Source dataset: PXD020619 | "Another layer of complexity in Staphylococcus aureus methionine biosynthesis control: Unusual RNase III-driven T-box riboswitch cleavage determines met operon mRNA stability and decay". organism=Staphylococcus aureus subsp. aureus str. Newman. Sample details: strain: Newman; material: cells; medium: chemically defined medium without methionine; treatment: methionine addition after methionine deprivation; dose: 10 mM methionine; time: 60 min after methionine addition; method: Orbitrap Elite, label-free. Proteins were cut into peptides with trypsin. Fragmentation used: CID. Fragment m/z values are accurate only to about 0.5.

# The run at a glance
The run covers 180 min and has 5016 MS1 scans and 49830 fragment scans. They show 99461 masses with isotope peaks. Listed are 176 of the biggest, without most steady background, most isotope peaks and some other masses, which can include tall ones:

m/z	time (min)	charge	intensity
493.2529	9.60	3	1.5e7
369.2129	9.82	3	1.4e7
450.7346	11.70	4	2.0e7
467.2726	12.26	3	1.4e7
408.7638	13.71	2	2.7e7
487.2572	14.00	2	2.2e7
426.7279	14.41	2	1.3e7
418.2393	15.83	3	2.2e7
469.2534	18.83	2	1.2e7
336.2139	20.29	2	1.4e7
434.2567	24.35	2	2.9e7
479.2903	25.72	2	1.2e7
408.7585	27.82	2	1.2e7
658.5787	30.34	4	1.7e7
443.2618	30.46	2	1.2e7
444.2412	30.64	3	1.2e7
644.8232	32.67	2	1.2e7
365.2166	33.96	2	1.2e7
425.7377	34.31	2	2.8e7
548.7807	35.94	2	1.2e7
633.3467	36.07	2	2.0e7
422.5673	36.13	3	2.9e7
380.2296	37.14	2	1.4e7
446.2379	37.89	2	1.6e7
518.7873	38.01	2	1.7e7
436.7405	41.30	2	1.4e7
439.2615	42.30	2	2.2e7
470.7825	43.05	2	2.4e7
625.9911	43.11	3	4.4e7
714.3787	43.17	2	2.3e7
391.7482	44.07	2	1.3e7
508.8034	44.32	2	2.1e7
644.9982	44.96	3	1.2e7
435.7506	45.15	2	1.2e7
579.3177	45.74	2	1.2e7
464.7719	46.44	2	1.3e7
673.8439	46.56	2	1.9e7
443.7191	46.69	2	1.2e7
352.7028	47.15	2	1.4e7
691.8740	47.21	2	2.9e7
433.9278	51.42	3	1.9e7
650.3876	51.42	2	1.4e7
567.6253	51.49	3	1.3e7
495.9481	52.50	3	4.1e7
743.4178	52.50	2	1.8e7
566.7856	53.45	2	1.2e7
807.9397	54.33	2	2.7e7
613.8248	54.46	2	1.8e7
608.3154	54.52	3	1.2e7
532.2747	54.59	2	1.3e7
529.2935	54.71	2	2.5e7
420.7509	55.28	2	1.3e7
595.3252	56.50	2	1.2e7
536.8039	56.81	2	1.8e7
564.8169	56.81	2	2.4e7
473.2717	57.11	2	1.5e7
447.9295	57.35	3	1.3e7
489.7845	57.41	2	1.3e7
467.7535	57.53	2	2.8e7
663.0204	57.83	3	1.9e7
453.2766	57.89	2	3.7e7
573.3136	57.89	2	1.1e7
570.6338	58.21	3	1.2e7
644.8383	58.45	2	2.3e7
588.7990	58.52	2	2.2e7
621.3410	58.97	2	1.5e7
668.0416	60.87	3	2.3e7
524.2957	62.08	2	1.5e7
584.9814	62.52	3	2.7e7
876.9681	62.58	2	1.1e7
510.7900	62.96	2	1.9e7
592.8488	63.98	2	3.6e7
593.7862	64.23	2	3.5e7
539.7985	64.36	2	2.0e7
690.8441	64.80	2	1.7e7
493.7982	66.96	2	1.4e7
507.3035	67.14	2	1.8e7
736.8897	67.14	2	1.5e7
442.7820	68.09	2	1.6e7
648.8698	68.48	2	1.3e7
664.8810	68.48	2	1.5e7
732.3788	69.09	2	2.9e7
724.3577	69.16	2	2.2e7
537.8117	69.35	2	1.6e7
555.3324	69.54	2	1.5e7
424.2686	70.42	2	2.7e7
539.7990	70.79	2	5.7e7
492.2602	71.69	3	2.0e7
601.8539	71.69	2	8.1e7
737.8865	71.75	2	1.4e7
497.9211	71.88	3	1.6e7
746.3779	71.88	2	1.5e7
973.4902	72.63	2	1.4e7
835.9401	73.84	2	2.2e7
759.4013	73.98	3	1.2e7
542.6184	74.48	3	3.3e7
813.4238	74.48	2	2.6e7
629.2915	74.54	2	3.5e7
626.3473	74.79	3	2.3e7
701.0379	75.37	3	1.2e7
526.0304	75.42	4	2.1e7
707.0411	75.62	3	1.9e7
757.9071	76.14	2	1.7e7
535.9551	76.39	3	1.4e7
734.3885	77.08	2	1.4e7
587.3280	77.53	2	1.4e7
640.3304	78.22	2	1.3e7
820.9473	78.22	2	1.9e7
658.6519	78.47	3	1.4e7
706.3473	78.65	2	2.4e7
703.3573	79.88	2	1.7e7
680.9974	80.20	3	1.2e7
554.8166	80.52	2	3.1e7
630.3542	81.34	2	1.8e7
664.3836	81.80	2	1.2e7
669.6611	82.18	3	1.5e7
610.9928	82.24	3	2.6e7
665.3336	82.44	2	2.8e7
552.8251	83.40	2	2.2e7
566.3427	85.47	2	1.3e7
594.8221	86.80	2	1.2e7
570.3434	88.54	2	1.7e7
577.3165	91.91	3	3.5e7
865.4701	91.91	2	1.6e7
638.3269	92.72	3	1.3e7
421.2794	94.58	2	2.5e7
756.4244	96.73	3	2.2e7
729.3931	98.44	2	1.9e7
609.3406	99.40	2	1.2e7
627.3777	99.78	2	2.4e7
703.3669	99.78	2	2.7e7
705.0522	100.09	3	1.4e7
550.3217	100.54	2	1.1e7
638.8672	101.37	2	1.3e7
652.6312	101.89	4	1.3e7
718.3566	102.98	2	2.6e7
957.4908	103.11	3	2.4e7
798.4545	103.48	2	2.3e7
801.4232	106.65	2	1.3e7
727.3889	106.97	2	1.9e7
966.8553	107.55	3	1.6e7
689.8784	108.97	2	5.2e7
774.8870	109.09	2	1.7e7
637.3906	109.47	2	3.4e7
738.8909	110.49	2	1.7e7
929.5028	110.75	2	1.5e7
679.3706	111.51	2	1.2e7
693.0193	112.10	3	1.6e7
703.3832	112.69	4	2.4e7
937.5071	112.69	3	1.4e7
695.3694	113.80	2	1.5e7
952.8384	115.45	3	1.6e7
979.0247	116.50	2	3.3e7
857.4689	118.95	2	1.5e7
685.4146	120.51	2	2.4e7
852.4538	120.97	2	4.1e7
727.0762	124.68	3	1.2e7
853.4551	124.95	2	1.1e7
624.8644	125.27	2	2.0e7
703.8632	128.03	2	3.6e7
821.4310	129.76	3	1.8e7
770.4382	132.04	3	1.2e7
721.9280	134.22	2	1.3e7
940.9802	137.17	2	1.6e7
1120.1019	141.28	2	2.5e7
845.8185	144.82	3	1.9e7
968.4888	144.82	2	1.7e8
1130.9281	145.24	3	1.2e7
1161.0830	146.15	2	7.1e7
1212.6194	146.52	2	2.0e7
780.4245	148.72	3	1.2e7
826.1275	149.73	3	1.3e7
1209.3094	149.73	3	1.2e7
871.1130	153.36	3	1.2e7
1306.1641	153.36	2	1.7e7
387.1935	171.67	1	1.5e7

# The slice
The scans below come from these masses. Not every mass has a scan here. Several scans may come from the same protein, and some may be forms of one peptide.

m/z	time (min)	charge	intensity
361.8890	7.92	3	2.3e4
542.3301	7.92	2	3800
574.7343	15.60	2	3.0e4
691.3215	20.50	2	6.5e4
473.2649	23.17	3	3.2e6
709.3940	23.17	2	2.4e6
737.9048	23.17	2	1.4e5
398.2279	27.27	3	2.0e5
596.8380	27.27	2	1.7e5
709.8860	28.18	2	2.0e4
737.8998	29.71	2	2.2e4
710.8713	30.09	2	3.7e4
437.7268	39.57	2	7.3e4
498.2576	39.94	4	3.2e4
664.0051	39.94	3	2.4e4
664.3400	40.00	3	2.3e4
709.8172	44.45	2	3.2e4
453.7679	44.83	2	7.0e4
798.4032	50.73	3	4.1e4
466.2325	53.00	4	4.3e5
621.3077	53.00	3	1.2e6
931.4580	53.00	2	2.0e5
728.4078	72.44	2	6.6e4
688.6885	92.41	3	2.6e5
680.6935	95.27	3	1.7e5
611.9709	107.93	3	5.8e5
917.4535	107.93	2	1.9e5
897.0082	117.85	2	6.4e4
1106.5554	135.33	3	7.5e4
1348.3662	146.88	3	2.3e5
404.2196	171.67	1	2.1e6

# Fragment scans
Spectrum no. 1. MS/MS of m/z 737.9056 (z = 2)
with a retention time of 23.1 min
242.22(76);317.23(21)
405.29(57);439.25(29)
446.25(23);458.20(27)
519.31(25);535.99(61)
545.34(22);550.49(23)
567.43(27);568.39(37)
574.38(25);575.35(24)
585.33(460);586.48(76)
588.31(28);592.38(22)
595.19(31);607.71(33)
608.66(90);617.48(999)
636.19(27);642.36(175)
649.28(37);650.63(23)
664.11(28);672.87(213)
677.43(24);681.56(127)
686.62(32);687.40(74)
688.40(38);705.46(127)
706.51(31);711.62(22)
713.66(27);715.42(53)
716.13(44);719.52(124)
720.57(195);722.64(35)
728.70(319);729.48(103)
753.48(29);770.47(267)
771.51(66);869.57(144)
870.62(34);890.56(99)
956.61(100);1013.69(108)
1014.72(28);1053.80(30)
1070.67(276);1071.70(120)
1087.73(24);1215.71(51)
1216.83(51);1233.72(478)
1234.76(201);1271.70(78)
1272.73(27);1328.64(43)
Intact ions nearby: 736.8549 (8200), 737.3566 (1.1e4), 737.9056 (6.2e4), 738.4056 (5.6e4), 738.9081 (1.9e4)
Identified fragments: none made
Likeliest peptide: no confident match

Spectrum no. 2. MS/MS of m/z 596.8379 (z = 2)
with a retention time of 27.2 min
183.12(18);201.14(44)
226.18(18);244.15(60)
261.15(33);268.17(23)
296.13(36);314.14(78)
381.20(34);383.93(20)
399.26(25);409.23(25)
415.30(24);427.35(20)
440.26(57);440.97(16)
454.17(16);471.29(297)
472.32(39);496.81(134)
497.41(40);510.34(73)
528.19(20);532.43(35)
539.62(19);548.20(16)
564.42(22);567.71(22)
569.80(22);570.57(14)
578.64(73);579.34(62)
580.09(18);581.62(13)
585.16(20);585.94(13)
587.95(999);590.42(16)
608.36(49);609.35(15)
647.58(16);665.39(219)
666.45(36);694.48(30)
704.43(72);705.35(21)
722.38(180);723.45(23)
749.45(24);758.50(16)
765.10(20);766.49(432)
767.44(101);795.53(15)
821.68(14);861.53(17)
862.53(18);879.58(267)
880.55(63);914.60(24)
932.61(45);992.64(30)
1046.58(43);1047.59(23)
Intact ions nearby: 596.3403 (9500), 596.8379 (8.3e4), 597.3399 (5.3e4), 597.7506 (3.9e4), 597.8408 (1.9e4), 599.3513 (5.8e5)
Identified fragments:
261.15	y2 +NK
471.29	y4 +PI
608.36	y5 +H
665.39	y6 +G
766.49	y7 +T
383.93	y7^2
879.58	y8 +I
440.26	y8^2
992.64	y9 +I
496.81	y9^2
532.43	y10^2 +A
201.14	b2 +EA
314.14	b3 +I
427.35	b4 +I
528.19	b5 +T
722.38	b7 +GH
932.61	b9 +PI
244.15	y2-17
749.45	y7-17
183.12	b2-18
296.13	b3-18
409.23	b4-18
510.34	b5-18
704.43	b7-18
914.60	b9-18
399.26	a4
587.95	p-18^2
472.32	y4 13C
609.35	y5 13C
666.45	y6 13C
705.35	b7-18 13C
723.45	b7 13C
767.44	y7 13C
880.55	y8 13C
Likeliest peptide: EAIITGHPINK (firm)

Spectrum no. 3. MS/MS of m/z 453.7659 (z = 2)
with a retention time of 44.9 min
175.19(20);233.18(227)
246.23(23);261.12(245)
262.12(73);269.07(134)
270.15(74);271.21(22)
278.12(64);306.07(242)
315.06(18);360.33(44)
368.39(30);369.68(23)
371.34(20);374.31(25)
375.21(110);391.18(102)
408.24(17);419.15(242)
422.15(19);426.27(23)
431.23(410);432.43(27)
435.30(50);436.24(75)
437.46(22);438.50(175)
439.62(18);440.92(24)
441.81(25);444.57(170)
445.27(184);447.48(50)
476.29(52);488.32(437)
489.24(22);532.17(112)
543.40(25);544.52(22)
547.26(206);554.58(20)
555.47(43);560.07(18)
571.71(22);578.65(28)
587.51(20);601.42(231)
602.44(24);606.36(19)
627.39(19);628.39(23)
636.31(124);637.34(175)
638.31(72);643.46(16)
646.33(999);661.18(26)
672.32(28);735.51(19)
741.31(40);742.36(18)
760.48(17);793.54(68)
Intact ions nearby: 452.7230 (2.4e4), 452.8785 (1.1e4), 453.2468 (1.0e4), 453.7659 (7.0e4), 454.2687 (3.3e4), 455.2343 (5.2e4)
Identified fragments:
246.23	y2 +VK
375.21	y3 +E
476.29	y4 +T
547.26	y5 +A
646.33	y6 +V
793.54	y7 +F
261.12	b2 +IF
360.33	b3 +V
431.23	b4 +A
532.17	b5 +T
628.39	y6-18
233.18	a2
444.57	p-18^2
Likeliest peptide: IFVATEVK (good)

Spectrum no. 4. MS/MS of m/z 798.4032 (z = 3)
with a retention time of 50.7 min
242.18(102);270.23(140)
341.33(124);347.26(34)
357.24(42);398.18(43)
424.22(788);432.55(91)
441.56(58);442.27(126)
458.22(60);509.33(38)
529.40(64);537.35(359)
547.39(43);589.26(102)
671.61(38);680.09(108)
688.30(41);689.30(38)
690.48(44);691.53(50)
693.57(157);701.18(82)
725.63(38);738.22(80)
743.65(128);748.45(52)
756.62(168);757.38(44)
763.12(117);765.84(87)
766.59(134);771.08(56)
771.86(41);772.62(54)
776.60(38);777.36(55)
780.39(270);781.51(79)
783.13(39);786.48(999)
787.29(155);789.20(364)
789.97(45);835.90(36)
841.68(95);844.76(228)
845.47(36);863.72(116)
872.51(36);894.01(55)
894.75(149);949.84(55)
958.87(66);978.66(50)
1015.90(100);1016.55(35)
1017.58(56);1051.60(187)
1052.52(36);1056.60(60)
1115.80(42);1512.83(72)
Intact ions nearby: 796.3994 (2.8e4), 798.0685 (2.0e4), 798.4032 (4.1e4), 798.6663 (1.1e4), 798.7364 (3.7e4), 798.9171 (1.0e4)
Identified fragments: none made
Likeliest peptide: no reliable match

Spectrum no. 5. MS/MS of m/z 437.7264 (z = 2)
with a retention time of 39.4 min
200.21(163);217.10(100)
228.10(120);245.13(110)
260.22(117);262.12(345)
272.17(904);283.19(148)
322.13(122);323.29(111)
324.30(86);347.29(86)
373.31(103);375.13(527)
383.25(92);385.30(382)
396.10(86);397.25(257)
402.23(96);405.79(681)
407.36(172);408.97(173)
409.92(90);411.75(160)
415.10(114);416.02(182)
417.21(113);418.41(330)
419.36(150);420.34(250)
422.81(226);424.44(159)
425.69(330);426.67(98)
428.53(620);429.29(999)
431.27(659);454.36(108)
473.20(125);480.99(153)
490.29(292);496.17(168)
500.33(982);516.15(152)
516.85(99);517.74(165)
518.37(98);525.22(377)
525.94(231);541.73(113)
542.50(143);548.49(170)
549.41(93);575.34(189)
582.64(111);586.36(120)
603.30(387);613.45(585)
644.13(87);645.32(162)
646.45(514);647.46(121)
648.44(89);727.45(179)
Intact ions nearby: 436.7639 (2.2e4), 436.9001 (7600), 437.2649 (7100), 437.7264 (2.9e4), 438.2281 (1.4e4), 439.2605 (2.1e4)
Identified fragments:
272.17	y2 +PR
385.30	y3 +I
500.33	y4 +D
613.45	y5 +L
727.45	y6 +N
262.12	b2 +M(ox)N
375.13	b3 +L
490.29	b4 +D
603.30	b5 +I
245.13	b2-17
473.20	b4-17
347.29	a3
428.53	p-18^2
Likeliest peptide: M(ox)NLDIPR (firm)

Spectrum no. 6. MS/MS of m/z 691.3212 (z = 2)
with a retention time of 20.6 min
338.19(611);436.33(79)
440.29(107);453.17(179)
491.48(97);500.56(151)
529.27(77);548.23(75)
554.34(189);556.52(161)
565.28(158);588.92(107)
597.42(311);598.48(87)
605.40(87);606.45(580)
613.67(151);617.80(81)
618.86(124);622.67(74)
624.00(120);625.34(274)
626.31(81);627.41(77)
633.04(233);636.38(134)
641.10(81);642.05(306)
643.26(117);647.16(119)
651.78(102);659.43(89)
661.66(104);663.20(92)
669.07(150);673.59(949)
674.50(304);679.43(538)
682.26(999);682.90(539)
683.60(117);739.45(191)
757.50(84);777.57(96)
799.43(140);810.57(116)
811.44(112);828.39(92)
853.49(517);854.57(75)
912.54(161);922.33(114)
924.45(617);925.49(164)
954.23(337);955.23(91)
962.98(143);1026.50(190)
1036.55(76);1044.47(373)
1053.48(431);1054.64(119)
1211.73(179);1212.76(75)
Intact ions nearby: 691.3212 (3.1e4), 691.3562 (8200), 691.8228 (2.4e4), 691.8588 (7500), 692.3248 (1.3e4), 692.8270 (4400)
Identified fragments:
338.19	y2 +YR
453.17	y3 +D
554.34	y4 +T
625.34	y5 +A
853.49	y7 +NN
924.45	y8 +A
1053.48	y9 +E
606.45	y11^2 +GT
642.05	y12^2 +A
529.27	b6
757.50	b8 +NN
828.39	b9 +A
1044.47	b11 +TD
436.33	y3-17
1036.55	y9-17
440.29	b5-18
912.54	b10-17
1026.50	b11-18
739.45	y6 or b8-18
682.26	p-18^2
854.57	y7 13C
925.49	y8 13C
1054.64	y9 13C
Likeliest peptide: VAGTEANNATDYR (firm)

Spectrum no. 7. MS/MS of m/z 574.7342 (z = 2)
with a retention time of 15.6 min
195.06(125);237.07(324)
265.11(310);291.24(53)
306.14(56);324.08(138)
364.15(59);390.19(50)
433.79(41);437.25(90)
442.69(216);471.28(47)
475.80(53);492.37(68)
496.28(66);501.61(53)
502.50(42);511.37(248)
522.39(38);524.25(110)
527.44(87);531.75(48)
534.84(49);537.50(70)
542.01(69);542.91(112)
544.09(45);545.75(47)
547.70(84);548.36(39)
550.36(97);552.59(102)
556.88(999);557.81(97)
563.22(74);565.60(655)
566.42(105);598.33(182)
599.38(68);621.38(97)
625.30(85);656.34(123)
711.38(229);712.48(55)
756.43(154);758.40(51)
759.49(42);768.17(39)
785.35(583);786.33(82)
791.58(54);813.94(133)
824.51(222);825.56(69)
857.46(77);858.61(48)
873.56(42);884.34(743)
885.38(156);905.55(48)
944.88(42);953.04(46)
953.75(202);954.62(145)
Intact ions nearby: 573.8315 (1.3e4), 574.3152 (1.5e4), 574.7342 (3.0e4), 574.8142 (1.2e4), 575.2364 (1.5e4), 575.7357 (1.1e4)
Identified fragments:
625.30	y5
785.35	y6 +C(cam)
884.34	y7 +V
442.69	y7^2
265.11	b2 +TY
524.25	b4 +VC(cam)
237.07	a2
565.60	p-18^2
786.33	y6 13C
885.38	y7 13C
Likeliest peptide: TYVC(cam)EDM(ox)SK (firm)

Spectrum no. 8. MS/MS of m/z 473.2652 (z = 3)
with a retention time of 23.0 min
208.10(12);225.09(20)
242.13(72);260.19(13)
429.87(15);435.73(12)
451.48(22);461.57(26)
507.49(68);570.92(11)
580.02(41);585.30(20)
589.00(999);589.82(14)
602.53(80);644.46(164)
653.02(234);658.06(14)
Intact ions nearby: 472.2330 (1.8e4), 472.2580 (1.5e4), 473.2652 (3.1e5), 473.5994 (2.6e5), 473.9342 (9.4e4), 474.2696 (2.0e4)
Identified fragments:
585.30	y5
507.49	y10^2
589.00	y11^2 +Y
653.02	y12^2 +Q
225.09	b2-17
Likeliest peptide: IQYGGSVKPNNIK (good)

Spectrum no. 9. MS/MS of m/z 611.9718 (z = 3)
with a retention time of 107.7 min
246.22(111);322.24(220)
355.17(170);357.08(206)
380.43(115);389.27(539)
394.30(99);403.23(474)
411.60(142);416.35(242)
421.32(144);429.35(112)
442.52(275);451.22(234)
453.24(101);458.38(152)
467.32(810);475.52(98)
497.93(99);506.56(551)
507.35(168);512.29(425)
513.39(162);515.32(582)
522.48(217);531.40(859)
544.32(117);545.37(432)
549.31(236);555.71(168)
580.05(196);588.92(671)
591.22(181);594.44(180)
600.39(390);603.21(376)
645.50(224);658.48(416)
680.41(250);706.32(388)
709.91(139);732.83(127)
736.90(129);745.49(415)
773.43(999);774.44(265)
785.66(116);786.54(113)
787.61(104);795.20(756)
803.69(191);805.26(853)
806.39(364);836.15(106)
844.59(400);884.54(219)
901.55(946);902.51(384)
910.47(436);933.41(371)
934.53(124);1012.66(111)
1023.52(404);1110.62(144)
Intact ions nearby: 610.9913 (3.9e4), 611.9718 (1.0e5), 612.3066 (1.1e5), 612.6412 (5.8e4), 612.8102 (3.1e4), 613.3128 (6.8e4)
Identified fragments:
246.22	y2 +VK
416.35	y4 +AV
545.37	y5 +E
658.48	y6 +I
773.43	y7 +D
901.55	y8 +Q
451.22	y8^2
515.32	y9^2 +Q
591.22	b5
706.32	b6 +D
805.26	b7 +V
403.23	b7^2
933.41	b8 +Q
467.32	b8^2
531.40	b9^2 +Q
588.92	b10^2 +D
645.50	b11^2 +I
709.91	b12^2 +E
745.49	b13^2 +A
795.20	b14^2 +V
844.59	b15^2 +V
884.54	y8-17
1110.62	y10-18
522.48	b9-18^2
774.44	y7 13C
806.39	b7 13C
902.51	y8 13C
934.53	b8 13C
Likeliest peptide: DGRFDDVQQDIEAVVK (firm)

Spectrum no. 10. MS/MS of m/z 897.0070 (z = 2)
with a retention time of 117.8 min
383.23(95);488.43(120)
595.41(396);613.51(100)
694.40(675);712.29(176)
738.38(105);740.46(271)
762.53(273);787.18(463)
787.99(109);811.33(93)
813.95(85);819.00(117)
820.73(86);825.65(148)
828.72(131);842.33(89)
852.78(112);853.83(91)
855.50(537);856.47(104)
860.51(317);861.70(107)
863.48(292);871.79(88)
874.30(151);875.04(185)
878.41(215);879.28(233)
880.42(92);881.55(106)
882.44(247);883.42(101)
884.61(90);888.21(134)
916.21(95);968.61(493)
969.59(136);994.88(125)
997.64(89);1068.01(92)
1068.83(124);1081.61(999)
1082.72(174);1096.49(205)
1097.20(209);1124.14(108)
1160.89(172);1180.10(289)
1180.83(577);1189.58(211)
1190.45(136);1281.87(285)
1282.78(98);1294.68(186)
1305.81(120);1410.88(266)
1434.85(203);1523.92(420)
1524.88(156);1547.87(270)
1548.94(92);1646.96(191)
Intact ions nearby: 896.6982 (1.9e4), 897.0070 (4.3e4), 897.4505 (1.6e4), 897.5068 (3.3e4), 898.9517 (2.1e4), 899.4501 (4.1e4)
Identified fragments:
488.43	y4
740.46	y6 +HD
855.50	y7 +D
968.61	y8 +L
1081.61	y9 +L
1180.83	y10 +V
1281.87	y11 +T
1410.88	y12 +E
1523.92	y13 +I
762.53	y13^2
819.00	y14^2 +I
383.23	b3 +(cam)-VII
613.51	b5 +ET
825.65	b7 +VL
1305.81	b11
1434.85	b12 +E
1547.87	b13 +I
1646.96	b14 +V
595.41	b5-18
694.40	b6-18
888.21	p-18^2
856.47	y7 13C
969.59	y8 13C
1082.72	y9 13C
1282.78	y11 13C
1524.88	y13 13C
1548.94	b13 13C
Likeliest peptide: (cam)-VIIETVLLDHDEIVK (fair)

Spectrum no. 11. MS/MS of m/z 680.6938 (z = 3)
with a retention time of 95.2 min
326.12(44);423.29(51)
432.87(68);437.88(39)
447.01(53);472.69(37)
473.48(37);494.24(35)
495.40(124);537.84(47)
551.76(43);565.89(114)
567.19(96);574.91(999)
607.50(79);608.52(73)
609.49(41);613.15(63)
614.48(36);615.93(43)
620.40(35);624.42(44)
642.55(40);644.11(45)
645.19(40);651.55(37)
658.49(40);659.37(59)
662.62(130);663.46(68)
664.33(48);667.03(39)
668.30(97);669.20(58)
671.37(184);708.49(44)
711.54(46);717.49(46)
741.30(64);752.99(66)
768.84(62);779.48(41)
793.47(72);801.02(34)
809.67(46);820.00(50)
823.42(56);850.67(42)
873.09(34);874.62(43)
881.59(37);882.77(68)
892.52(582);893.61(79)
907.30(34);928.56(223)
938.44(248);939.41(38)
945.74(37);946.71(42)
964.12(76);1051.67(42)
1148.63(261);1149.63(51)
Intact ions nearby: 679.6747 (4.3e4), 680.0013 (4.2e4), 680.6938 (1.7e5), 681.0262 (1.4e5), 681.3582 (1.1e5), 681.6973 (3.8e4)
Identified fragments:
423.29	y3 +FEK
607.50	y5 +AL
823.42	y7 +SE
938.44	y8 +D
1051.67	y9 +I
1148.63	y10 +P
574.91	y10^2
624.42	y11^2 +V
928.56	y16^2
964.12	y17^2 +A
793.47	b7
892.52	b8 +V
495.40	b9^2 +P
717.49	b13^2
752.99	b14^2 +A
565.89	y10-18^2
893.61	b8 13C
939.41	y8 13C
1149.63	y10 13C
Likeliest peptide: LAEIHTQVPIDSEALFEK (firm)

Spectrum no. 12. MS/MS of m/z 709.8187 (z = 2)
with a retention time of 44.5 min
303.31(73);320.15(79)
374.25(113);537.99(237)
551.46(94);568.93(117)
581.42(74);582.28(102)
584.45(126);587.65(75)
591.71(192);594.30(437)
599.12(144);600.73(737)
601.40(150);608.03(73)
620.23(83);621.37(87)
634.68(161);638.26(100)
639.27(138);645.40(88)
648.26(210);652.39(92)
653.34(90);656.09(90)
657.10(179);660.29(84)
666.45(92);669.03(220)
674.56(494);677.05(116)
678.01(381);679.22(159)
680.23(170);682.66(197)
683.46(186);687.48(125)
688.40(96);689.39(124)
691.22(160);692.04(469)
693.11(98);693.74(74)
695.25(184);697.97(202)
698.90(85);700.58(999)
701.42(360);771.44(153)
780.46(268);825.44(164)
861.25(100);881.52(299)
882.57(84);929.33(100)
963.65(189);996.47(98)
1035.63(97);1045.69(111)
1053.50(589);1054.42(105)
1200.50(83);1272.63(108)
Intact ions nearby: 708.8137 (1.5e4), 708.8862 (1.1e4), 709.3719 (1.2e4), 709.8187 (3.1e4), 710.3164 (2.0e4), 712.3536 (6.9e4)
Identified fragments:
303.31	y3 +GVK
374.25	y4 +A
594.30	y6 +GY
780.46	y8 +AD
881.52	y9 +T
996.47	y10 +D
1053.50	y11 +G
1200.50	y12 +M(ox)
600.73	y12^2
674.56	y13^2 +F
639.27	b6
825.44	b8 +AD
1272.63	b13
621.37	b6-18
700.58	p-18^2
882.57	y9 13C
1054.42	y11 13C
Likeliest peptide: AFM(ox)GDTADGYAGVK (firm)

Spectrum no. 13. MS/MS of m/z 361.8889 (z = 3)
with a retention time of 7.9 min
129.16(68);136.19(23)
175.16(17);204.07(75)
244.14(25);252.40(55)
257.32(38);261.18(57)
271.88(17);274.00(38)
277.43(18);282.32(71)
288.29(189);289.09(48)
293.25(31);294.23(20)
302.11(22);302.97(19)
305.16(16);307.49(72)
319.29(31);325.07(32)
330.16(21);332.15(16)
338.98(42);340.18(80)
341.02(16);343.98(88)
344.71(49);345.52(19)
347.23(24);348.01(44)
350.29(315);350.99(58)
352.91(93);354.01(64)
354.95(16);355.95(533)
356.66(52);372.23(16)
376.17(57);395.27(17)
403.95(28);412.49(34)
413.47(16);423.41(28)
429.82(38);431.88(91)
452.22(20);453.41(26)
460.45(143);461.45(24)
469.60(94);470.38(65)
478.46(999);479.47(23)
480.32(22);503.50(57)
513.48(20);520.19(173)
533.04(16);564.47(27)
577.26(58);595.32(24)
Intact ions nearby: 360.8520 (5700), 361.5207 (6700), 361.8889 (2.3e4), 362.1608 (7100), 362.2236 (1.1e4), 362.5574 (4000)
Identified fragments:
261.18	y2 +NK
478.46	y8^2
453.41	b4
460.45	b8-18^2
469.60	b8^2 or y8-18^2
355.95	p-18^3
Likeliest peptide: KPLNKLENK (firm)

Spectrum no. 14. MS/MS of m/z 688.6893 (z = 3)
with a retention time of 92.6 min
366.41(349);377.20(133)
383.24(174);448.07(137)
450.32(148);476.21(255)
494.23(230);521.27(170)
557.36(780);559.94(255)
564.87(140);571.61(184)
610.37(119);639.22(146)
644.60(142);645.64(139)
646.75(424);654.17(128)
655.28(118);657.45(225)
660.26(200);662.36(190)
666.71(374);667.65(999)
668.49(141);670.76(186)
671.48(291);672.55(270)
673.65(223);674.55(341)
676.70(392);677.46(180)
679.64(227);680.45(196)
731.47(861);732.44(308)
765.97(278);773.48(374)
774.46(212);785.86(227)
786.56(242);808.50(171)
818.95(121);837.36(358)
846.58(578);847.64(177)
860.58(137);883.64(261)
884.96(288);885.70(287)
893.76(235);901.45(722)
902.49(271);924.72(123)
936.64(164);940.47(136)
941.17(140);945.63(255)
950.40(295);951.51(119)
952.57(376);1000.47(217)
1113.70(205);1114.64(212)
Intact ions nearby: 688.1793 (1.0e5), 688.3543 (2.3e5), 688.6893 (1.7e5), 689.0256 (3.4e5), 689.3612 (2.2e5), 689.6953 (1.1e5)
Identified fragments: none made
Likeliest peptide: no reliable match

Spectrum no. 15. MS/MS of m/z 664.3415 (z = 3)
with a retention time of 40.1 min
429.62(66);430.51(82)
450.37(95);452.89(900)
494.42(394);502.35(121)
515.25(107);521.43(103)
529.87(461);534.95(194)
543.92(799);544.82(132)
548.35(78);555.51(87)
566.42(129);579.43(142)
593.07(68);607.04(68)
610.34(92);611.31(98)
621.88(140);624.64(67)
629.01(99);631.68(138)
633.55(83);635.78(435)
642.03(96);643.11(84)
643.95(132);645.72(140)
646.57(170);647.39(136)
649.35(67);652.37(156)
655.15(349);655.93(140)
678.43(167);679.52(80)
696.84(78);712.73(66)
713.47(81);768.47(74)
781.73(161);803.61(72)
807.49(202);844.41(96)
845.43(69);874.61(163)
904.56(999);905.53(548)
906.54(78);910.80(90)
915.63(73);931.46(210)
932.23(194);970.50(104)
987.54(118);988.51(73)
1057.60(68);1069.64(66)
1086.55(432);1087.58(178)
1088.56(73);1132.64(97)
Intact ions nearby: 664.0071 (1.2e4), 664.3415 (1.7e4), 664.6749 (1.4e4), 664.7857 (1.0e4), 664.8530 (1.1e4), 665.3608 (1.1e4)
Identified fragments:
450.37	y3 +FKR
579.43	y4 +E
678.43	y5 +V
807.49	y6 +E
904.56	y7 +P
452.89	y7^2
502.35	y8^2 +V
1132.64	y9 +E
631.68	y10^2 +E
781.73	y12^2 +HY
874.61	y14^2 +SV
931.46	y15^2 +N
566.42	b5
987.54	b8 +YEE
494.42	b8^2
1086.55	b9 +V
543.92	b9^2
844.41	b14^2
548.35	b5-18
1069.64	b9-17
534.95	b9-18^2
679.52	y5 13C
905.53	y7 13C
988.51	b8 13C
1087.58	b9 13C
Likeliest peptide: KNSVHYEEVPEVEFKR via the M+1 peak (firm)

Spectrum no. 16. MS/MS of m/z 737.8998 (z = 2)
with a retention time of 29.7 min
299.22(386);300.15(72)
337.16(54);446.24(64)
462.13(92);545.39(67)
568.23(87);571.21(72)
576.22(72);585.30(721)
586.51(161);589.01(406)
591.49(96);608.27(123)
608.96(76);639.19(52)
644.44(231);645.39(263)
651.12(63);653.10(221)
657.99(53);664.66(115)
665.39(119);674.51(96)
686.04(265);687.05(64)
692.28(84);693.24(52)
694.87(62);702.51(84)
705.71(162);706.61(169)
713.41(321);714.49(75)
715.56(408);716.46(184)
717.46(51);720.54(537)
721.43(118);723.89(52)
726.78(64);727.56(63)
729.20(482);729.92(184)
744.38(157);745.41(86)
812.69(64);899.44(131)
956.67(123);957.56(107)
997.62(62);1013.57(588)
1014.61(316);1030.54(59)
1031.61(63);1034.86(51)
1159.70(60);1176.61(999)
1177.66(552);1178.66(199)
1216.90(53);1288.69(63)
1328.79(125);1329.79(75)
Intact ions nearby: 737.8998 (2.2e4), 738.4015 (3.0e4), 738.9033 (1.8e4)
Against scan 8, this peptide measures about 57.01 Da heavier. Recurring here: that scan's y5, y11^2 and y12^2.
Identified fragments:
585.30	y5
713.41	y6 +K
899.44	y8 +SV
956.67	y9 +G
1013.57	y10 +G
1176.61	y11 +Y
589.01	y11^2
653.10	y12^2 +Q
299.22	b2 +(cam)-IQ
462.13	b3 +Y
576.22	b5 +GG
608.27	b11^2
1328.79	b12 +I
568.23	y5-17
1159.70	y11-17
744.38	b7-18
729.20	p-18^2
714.49	y6 13C
745.41	b7-18 13C
1014.61	y10 13C
1177.66	y11 13C
1329.79	b12 13C
Likeliest peptide: (cam)-IQYGGSVKPNNIK (fair)

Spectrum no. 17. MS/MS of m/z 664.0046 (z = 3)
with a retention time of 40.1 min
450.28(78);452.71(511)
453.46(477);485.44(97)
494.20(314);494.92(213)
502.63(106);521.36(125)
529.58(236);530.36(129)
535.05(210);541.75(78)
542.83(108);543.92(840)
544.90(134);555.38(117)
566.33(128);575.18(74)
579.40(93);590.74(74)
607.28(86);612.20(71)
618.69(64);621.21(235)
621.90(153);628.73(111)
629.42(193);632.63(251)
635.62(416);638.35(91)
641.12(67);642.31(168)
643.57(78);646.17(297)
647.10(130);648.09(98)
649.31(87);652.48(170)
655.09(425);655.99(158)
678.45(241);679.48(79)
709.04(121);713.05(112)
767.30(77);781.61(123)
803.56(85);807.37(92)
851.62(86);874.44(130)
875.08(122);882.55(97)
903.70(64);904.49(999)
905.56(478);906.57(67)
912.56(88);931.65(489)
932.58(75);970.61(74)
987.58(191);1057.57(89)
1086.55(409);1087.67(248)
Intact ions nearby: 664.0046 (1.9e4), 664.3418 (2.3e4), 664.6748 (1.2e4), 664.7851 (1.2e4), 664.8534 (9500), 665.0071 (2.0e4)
Identified fragments:
450.28	y3 +FKR
579.40	y4 +E
678.45	y5 +V
807.37	y6 +E
904.49	y7 +P
452.71	y7^2
502.63	y8^2 +V
713.05	y11^2 +YEE
781.61	y12^2 +H
874.44	y14^2 +SV
931.65	y15^2 +N
566.33	b5
987.58	b8 +YEE
494.20	b8^2
1086.55	b9 +V
543.92	b9^2
485.44	b8-18^2
679.48	y5 13C
905.56	y7 13C
1087.67	b9 13C
Likeliest peptide: KNSVHYEEVPEVEFKR (firm)

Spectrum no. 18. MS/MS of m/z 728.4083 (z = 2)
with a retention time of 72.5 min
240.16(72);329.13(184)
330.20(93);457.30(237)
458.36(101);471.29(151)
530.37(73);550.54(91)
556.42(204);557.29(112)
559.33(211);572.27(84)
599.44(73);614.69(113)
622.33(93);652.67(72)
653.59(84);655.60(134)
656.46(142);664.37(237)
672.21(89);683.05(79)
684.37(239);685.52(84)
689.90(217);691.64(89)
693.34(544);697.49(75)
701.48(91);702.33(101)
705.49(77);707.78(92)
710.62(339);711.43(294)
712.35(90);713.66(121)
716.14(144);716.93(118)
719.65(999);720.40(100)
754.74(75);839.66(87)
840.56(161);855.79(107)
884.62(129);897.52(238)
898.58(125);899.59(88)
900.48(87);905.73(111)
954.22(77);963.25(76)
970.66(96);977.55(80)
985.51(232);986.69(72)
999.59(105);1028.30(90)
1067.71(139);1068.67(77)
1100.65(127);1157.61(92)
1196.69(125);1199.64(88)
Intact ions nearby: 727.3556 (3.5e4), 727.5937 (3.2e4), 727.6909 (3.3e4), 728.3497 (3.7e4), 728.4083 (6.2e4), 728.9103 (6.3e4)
Identified fragments:
559.33	y5
884.62	y8 +PID
985.51	y9 +T
1100.65	y10 +D
1199.64	y11 +V
471.29	b4
572.27	b5 +T
897.52	b8 +PID
1067.71	b10 +GI
1196.69	b11 +E
656.46	y6-18
240.16	b2-17
719.65	p-18^2
898.58	b8 13C
986.69	y9 13C
1068.67	b10 13C
Likeliest peptide: (cam)-KAVDTPIDGIEKL (speculative) or K(cam)AVDTPIDGIEKL (speculative)
Too few site-determining ions to place the modification firmly.

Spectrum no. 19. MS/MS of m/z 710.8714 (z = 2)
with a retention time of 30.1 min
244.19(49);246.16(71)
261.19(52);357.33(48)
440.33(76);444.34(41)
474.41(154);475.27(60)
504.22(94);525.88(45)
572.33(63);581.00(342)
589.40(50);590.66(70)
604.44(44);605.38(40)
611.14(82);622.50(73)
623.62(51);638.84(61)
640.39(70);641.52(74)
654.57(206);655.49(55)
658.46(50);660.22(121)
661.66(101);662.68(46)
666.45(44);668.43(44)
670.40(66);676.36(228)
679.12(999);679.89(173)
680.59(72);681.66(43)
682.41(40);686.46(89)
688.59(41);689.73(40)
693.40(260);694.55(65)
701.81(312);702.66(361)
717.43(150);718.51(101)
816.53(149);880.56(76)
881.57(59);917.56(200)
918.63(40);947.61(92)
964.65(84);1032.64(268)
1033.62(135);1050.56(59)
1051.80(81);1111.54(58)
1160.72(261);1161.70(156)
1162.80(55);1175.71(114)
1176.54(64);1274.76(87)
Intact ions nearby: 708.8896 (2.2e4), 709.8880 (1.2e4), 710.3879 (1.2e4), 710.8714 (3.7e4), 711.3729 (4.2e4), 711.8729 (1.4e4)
Identified fragments:
246.16	y2 +VK
474.41	y4 +VE
589.40	y5 +D
717.43	y7 +GA
816.53	y8 +V
917.56	y9 +T
1032.64	y10 +D
1160.72	y11 +K
581.00	y11^2
654.57	y12^2 +M(ox)
261.19	b2 +LM(ox)
504.22	b4 +KD
605.38	b5 +T
947.61	b9
1175.71	b11 +VE
1274.76	b12 +V
357.33	y3-18
244.19	b2-17
686.46	b6-18
701.81	p-18^2
475.27	y4 13C
918.63	y9 13C
1033.62	y10 13C
1161.70	y11 13C
1176.54	b11 13C
Likeliest peptide: LM(ox)KDTVGADVEVK (firm)

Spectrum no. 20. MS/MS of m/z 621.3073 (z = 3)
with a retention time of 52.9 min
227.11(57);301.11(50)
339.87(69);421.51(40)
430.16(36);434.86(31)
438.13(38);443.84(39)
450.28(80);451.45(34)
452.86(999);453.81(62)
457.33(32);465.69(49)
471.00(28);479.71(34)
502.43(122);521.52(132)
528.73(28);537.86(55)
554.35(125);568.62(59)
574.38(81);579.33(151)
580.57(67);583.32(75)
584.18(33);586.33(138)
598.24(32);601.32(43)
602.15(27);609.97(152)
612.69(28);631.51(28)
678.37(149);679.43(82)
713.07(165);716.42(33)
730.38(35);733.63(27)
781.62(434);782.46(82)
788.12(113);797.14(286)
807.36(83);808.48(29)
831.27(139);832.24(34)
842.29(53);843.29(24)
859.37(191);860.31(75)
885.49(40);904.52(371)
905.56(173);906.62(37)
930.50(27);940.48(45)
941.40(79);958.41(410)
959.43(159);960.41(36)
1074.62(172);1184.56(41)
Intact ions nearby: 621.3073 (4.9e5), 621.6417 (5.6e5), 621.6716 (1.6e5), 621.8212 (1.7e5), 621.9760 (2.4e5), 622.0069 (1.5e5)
Compared with scan 17, the neutral mass is about 128.09 Da lighter. Shared peaks include scan 17's y4, y5, y6, y7, y7^2, y8^2, y11^2 and y12^2. Shifted by that mass, divided by the ion's charge: scan 17's b5 to 438.13 (b4 here), b8 to 859.37 (b7 here), b8^2 to 430.16 (b7^2 here), b9 to 958.41 (b8 here), b9^2 to 479.71 (b8^2 here).
Identified fragments:
450.28	y3 +FKR
579.33	y4 +E
678.37	y5 +V
807.36	y6 +E
904.52	y7 +P
452.86	y7^2
502.43	y8^2 +V
631.51	y10^2 +EE
713.07	y11^2 +Y
781.62	y12^2 +H
521.52	y12^3
554.35	y13^3 +V
301.11	b3 +NSV
438.13	b4 +H
601.32	b5 +Y
730.38	b6 +E
859.37	b7 +E
430.16	b7^2
958.41	b8 +V
479.71	b8^2
1184.56	b10 +PE
842.29	b7-17
941.40	b8-17
451.45	y3 13C
679.43	y5 13C
808.48	y6 13C
843.29	b7-17 13C
860.31	b7 13C
905.56	y7 13C
959.43	b8 13C
Likeliest peptide: NSVHYEEVPEVEFKR (firm)

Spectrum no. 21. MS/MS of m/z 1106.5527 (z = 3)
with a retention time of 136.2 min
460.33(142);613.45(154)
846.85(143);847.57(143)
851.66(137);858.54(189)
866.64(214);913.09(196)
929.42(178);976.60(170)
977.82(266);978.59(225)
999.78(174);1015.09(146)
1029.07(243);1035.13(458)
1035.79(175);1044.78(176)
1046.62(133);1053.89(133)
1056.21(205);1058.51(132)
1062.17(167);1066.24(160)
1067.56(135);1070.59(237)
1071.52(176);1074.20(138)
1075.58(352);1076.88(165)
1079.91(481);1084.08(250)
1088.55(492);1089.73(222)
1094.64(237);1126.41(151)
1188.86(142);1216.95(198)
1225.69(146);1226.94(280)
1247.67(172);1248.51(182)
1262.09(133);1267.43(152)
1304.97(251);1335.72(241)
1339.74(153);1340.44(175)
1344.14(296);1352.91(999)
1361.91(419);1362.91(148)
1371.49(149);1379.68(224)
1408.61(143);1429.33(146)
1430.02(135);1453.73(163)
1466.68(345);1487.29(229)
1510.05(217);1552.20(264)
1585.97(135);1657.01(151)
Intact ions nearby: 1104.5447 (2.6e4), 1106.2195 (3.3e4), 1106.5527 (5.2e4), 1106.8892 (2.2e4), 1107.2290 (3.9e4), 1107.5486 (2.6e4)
Identified fragments:
976.60	y9
1075.58	y10 +V
1335.72	y12 +FI
846.85	y15^2 +HGY
1126.41	y20^2
1340.44	y24^2
1552.20	y28^2
1035.13	y28^3
1058.51	y10-17
Likeliest peptide: TIPTLIEVQATEN(deam)LTHGYFIVEANDEAEAK (tentative) or TIPTLIEVQ(deam)ATENLTHGYFIVEANDEAEAK (speculative) or TIPTLIEVQATENLTHGYFIVEANDEAEAK via the M+1 peak (speculative)

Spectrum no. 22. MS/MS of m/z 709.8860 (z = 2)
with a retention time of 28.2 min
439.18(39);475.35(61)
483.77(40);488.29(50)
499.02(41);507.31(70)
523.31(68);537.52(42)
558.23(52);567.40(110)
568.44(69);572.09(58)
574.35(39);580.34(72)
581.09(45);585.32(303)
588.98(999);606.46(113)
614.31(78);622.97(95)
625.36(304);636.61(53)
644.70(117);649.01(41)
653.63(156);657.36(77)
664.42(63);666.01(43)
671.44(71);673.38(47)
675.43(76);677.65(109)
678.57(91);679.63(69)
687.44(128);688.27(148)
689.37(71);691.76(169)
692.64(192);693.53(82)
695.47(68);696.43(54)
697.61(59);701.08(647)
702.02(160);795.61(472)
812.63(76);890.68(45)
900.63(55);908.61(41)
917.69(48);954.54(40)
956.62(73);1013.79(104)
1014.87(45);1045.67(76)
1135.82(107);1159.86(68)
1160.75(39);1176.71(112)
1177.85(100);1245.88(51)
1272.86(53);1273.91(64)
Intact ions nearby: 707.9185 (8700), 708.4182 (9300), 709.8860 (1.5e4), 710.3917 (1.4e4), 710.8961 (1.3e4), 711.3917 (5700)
Identified fragments:
488.29	y4
585.32	y5 +P
812.63	y7 +VK
956.62	y9 +GS
1013.79	y10 +G
1176.71	y11 +Y
588.98	y11^2
653.63	y12^2 +Q(deam)
1045.67	b10
1272.86	b12 +NI
567.40	y5-18
795.61	y7-17
644.70	y12-18^2
688.27	b7-18
701.08	p-18^2
1014.87	y10 13C
1177.85	y11 13C
Likeliest peptide: IQ(deam)YGGSVKPNNIK (firm)

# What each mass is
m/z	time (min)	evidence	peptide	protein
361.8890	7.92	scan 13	KPLNKLENK	Probable ergothioneine transporter EgtUBC (A0A0H3KF25)
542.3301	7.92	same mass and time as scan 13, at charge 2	KPLNKLENK	Probable ergothioneine transporter EgtUBC (A0A0H3KF25)
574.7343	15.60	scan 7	TYVC(cam)EDM(ox)SK	Uncharacterized protein (A0A0H3K6D1)
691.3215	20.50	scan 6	VAGTEANNATDYR	NWMN_0494 (or a close relative)
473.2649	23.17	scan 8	IQYGGSVKPNNIK	tpiA
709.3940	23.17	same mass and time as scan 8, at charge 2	IQYGGSVKPNNIK	tpiA
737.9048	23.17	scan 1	unassigned	-
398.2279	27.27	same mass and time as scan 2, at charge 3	EAIITGHPINK	NWMN_0494 (or a close relative)
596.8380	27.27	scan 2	EAIITGHPINK	NWMN_0494 (or a close relative)
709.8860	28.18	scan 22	IQ(deam)YGGSVKPNNIK	tpiA
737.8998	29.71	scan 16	(cam)-IQYGGSVKPNNIK (uncertain)	tpiA, if the peptide is right
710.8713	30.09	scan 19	LM(ox)KDTVGADVEVK	deoC1 (or a close relative)
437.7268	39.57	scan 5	M(ox)NLDIPR	adh
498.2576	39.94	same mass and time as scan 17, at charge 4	KNSVHYEEVPEVEFKR	Uncharacterized protein (A0A0H3K6D1)
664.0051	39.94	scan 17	KNSVHYEEVPEVEFKR	Uncharacterized protein (A0A0H3K6D1)
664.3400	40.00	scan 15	KNSVHYEEVPEVEFKR via the M+1 peak	Uncharacterized protein (A0A0H3K6D1)
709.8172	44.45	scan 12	AFM(ox)GDTADGYAGVK	5'-3' exonuclease (A0A0H3K8J5)
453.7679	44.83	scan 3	IFVATEVK	srtA
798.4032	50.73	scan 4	unassigned	-
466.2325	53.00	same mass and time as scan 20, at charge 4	NSVHYEEVPEVEFKR	Uncharacterized protein (A0A0H3K6D1)
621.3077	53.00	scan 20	NSVHYEEVPEVEFKR	Uncharacterized protein (A0A0H3K6D1)
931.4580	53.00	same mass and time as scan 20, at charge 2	NSVHYEEVPEVEFKR	Uncharacterized protein (A0A0H3K6D1)
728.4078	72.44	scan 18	(cam)-KAVDTPIDGIEKL (only a guess)	Uncharacterized protein (A0A0H3K6D1), if the peptide is right
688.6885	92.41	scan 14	unassigned	-
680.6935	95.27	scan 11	LAEIHTQVPIDSEALFEK	5'-3' exonuclease (A0A0H3K8J5)
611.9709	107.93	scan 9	DGRFDDVQQDIEAVVK	deoC1 (or a close relative)
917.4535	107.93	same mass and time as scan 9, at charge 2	DGRFDDVQQDIEAVVK	deoC1 (or a close relative)
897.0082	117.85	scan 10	(cam)-VIIETVLLDHDEIVK (uncertain)	deoC1 (or a close relative), if the peptide is right
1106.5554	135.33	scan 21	TIPTLIEVQATEN(deam)LTHGYFIVEANDEAEAK (only a guess)	Uncharacterized protein (A0A0H3K6D1), if the peptide is right
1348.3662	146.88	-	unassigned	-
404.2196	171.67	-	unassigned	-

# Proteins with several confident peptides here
- Scans 2 and 6: 2 peptides of Putative TrmH family tRNA/rRNA methyltransferase (NWMN_0494, Q9AGT0). These scans cover residues 14-24 and 171-183 of its 248 residues. Each could also come from a close relative.
- Scans 7, 15, 17 and 20: 3 peptides of Uncharacterized protein (NWMN_0115, A0A0H3K6D1). These scans cover residues 116-140 of its 170 residues. Scans 18 and 21 may belong here too.
- Scans 9 and 19: 2 peptides of Deoxyribose-phosphate aldolase 1 (deoC1, P61108). These scans cover residues 99-114 and 168-180 of its 220 residues. Each could also come from a close relative. Scan 10 may belong here too.
- Scans 11 and 12: 2 peptides of 5'-3' exonuclease (NWMN_1350, A0A0H3K8J5). These scans cover residues 184-197 and 245-262 of its 292 residues.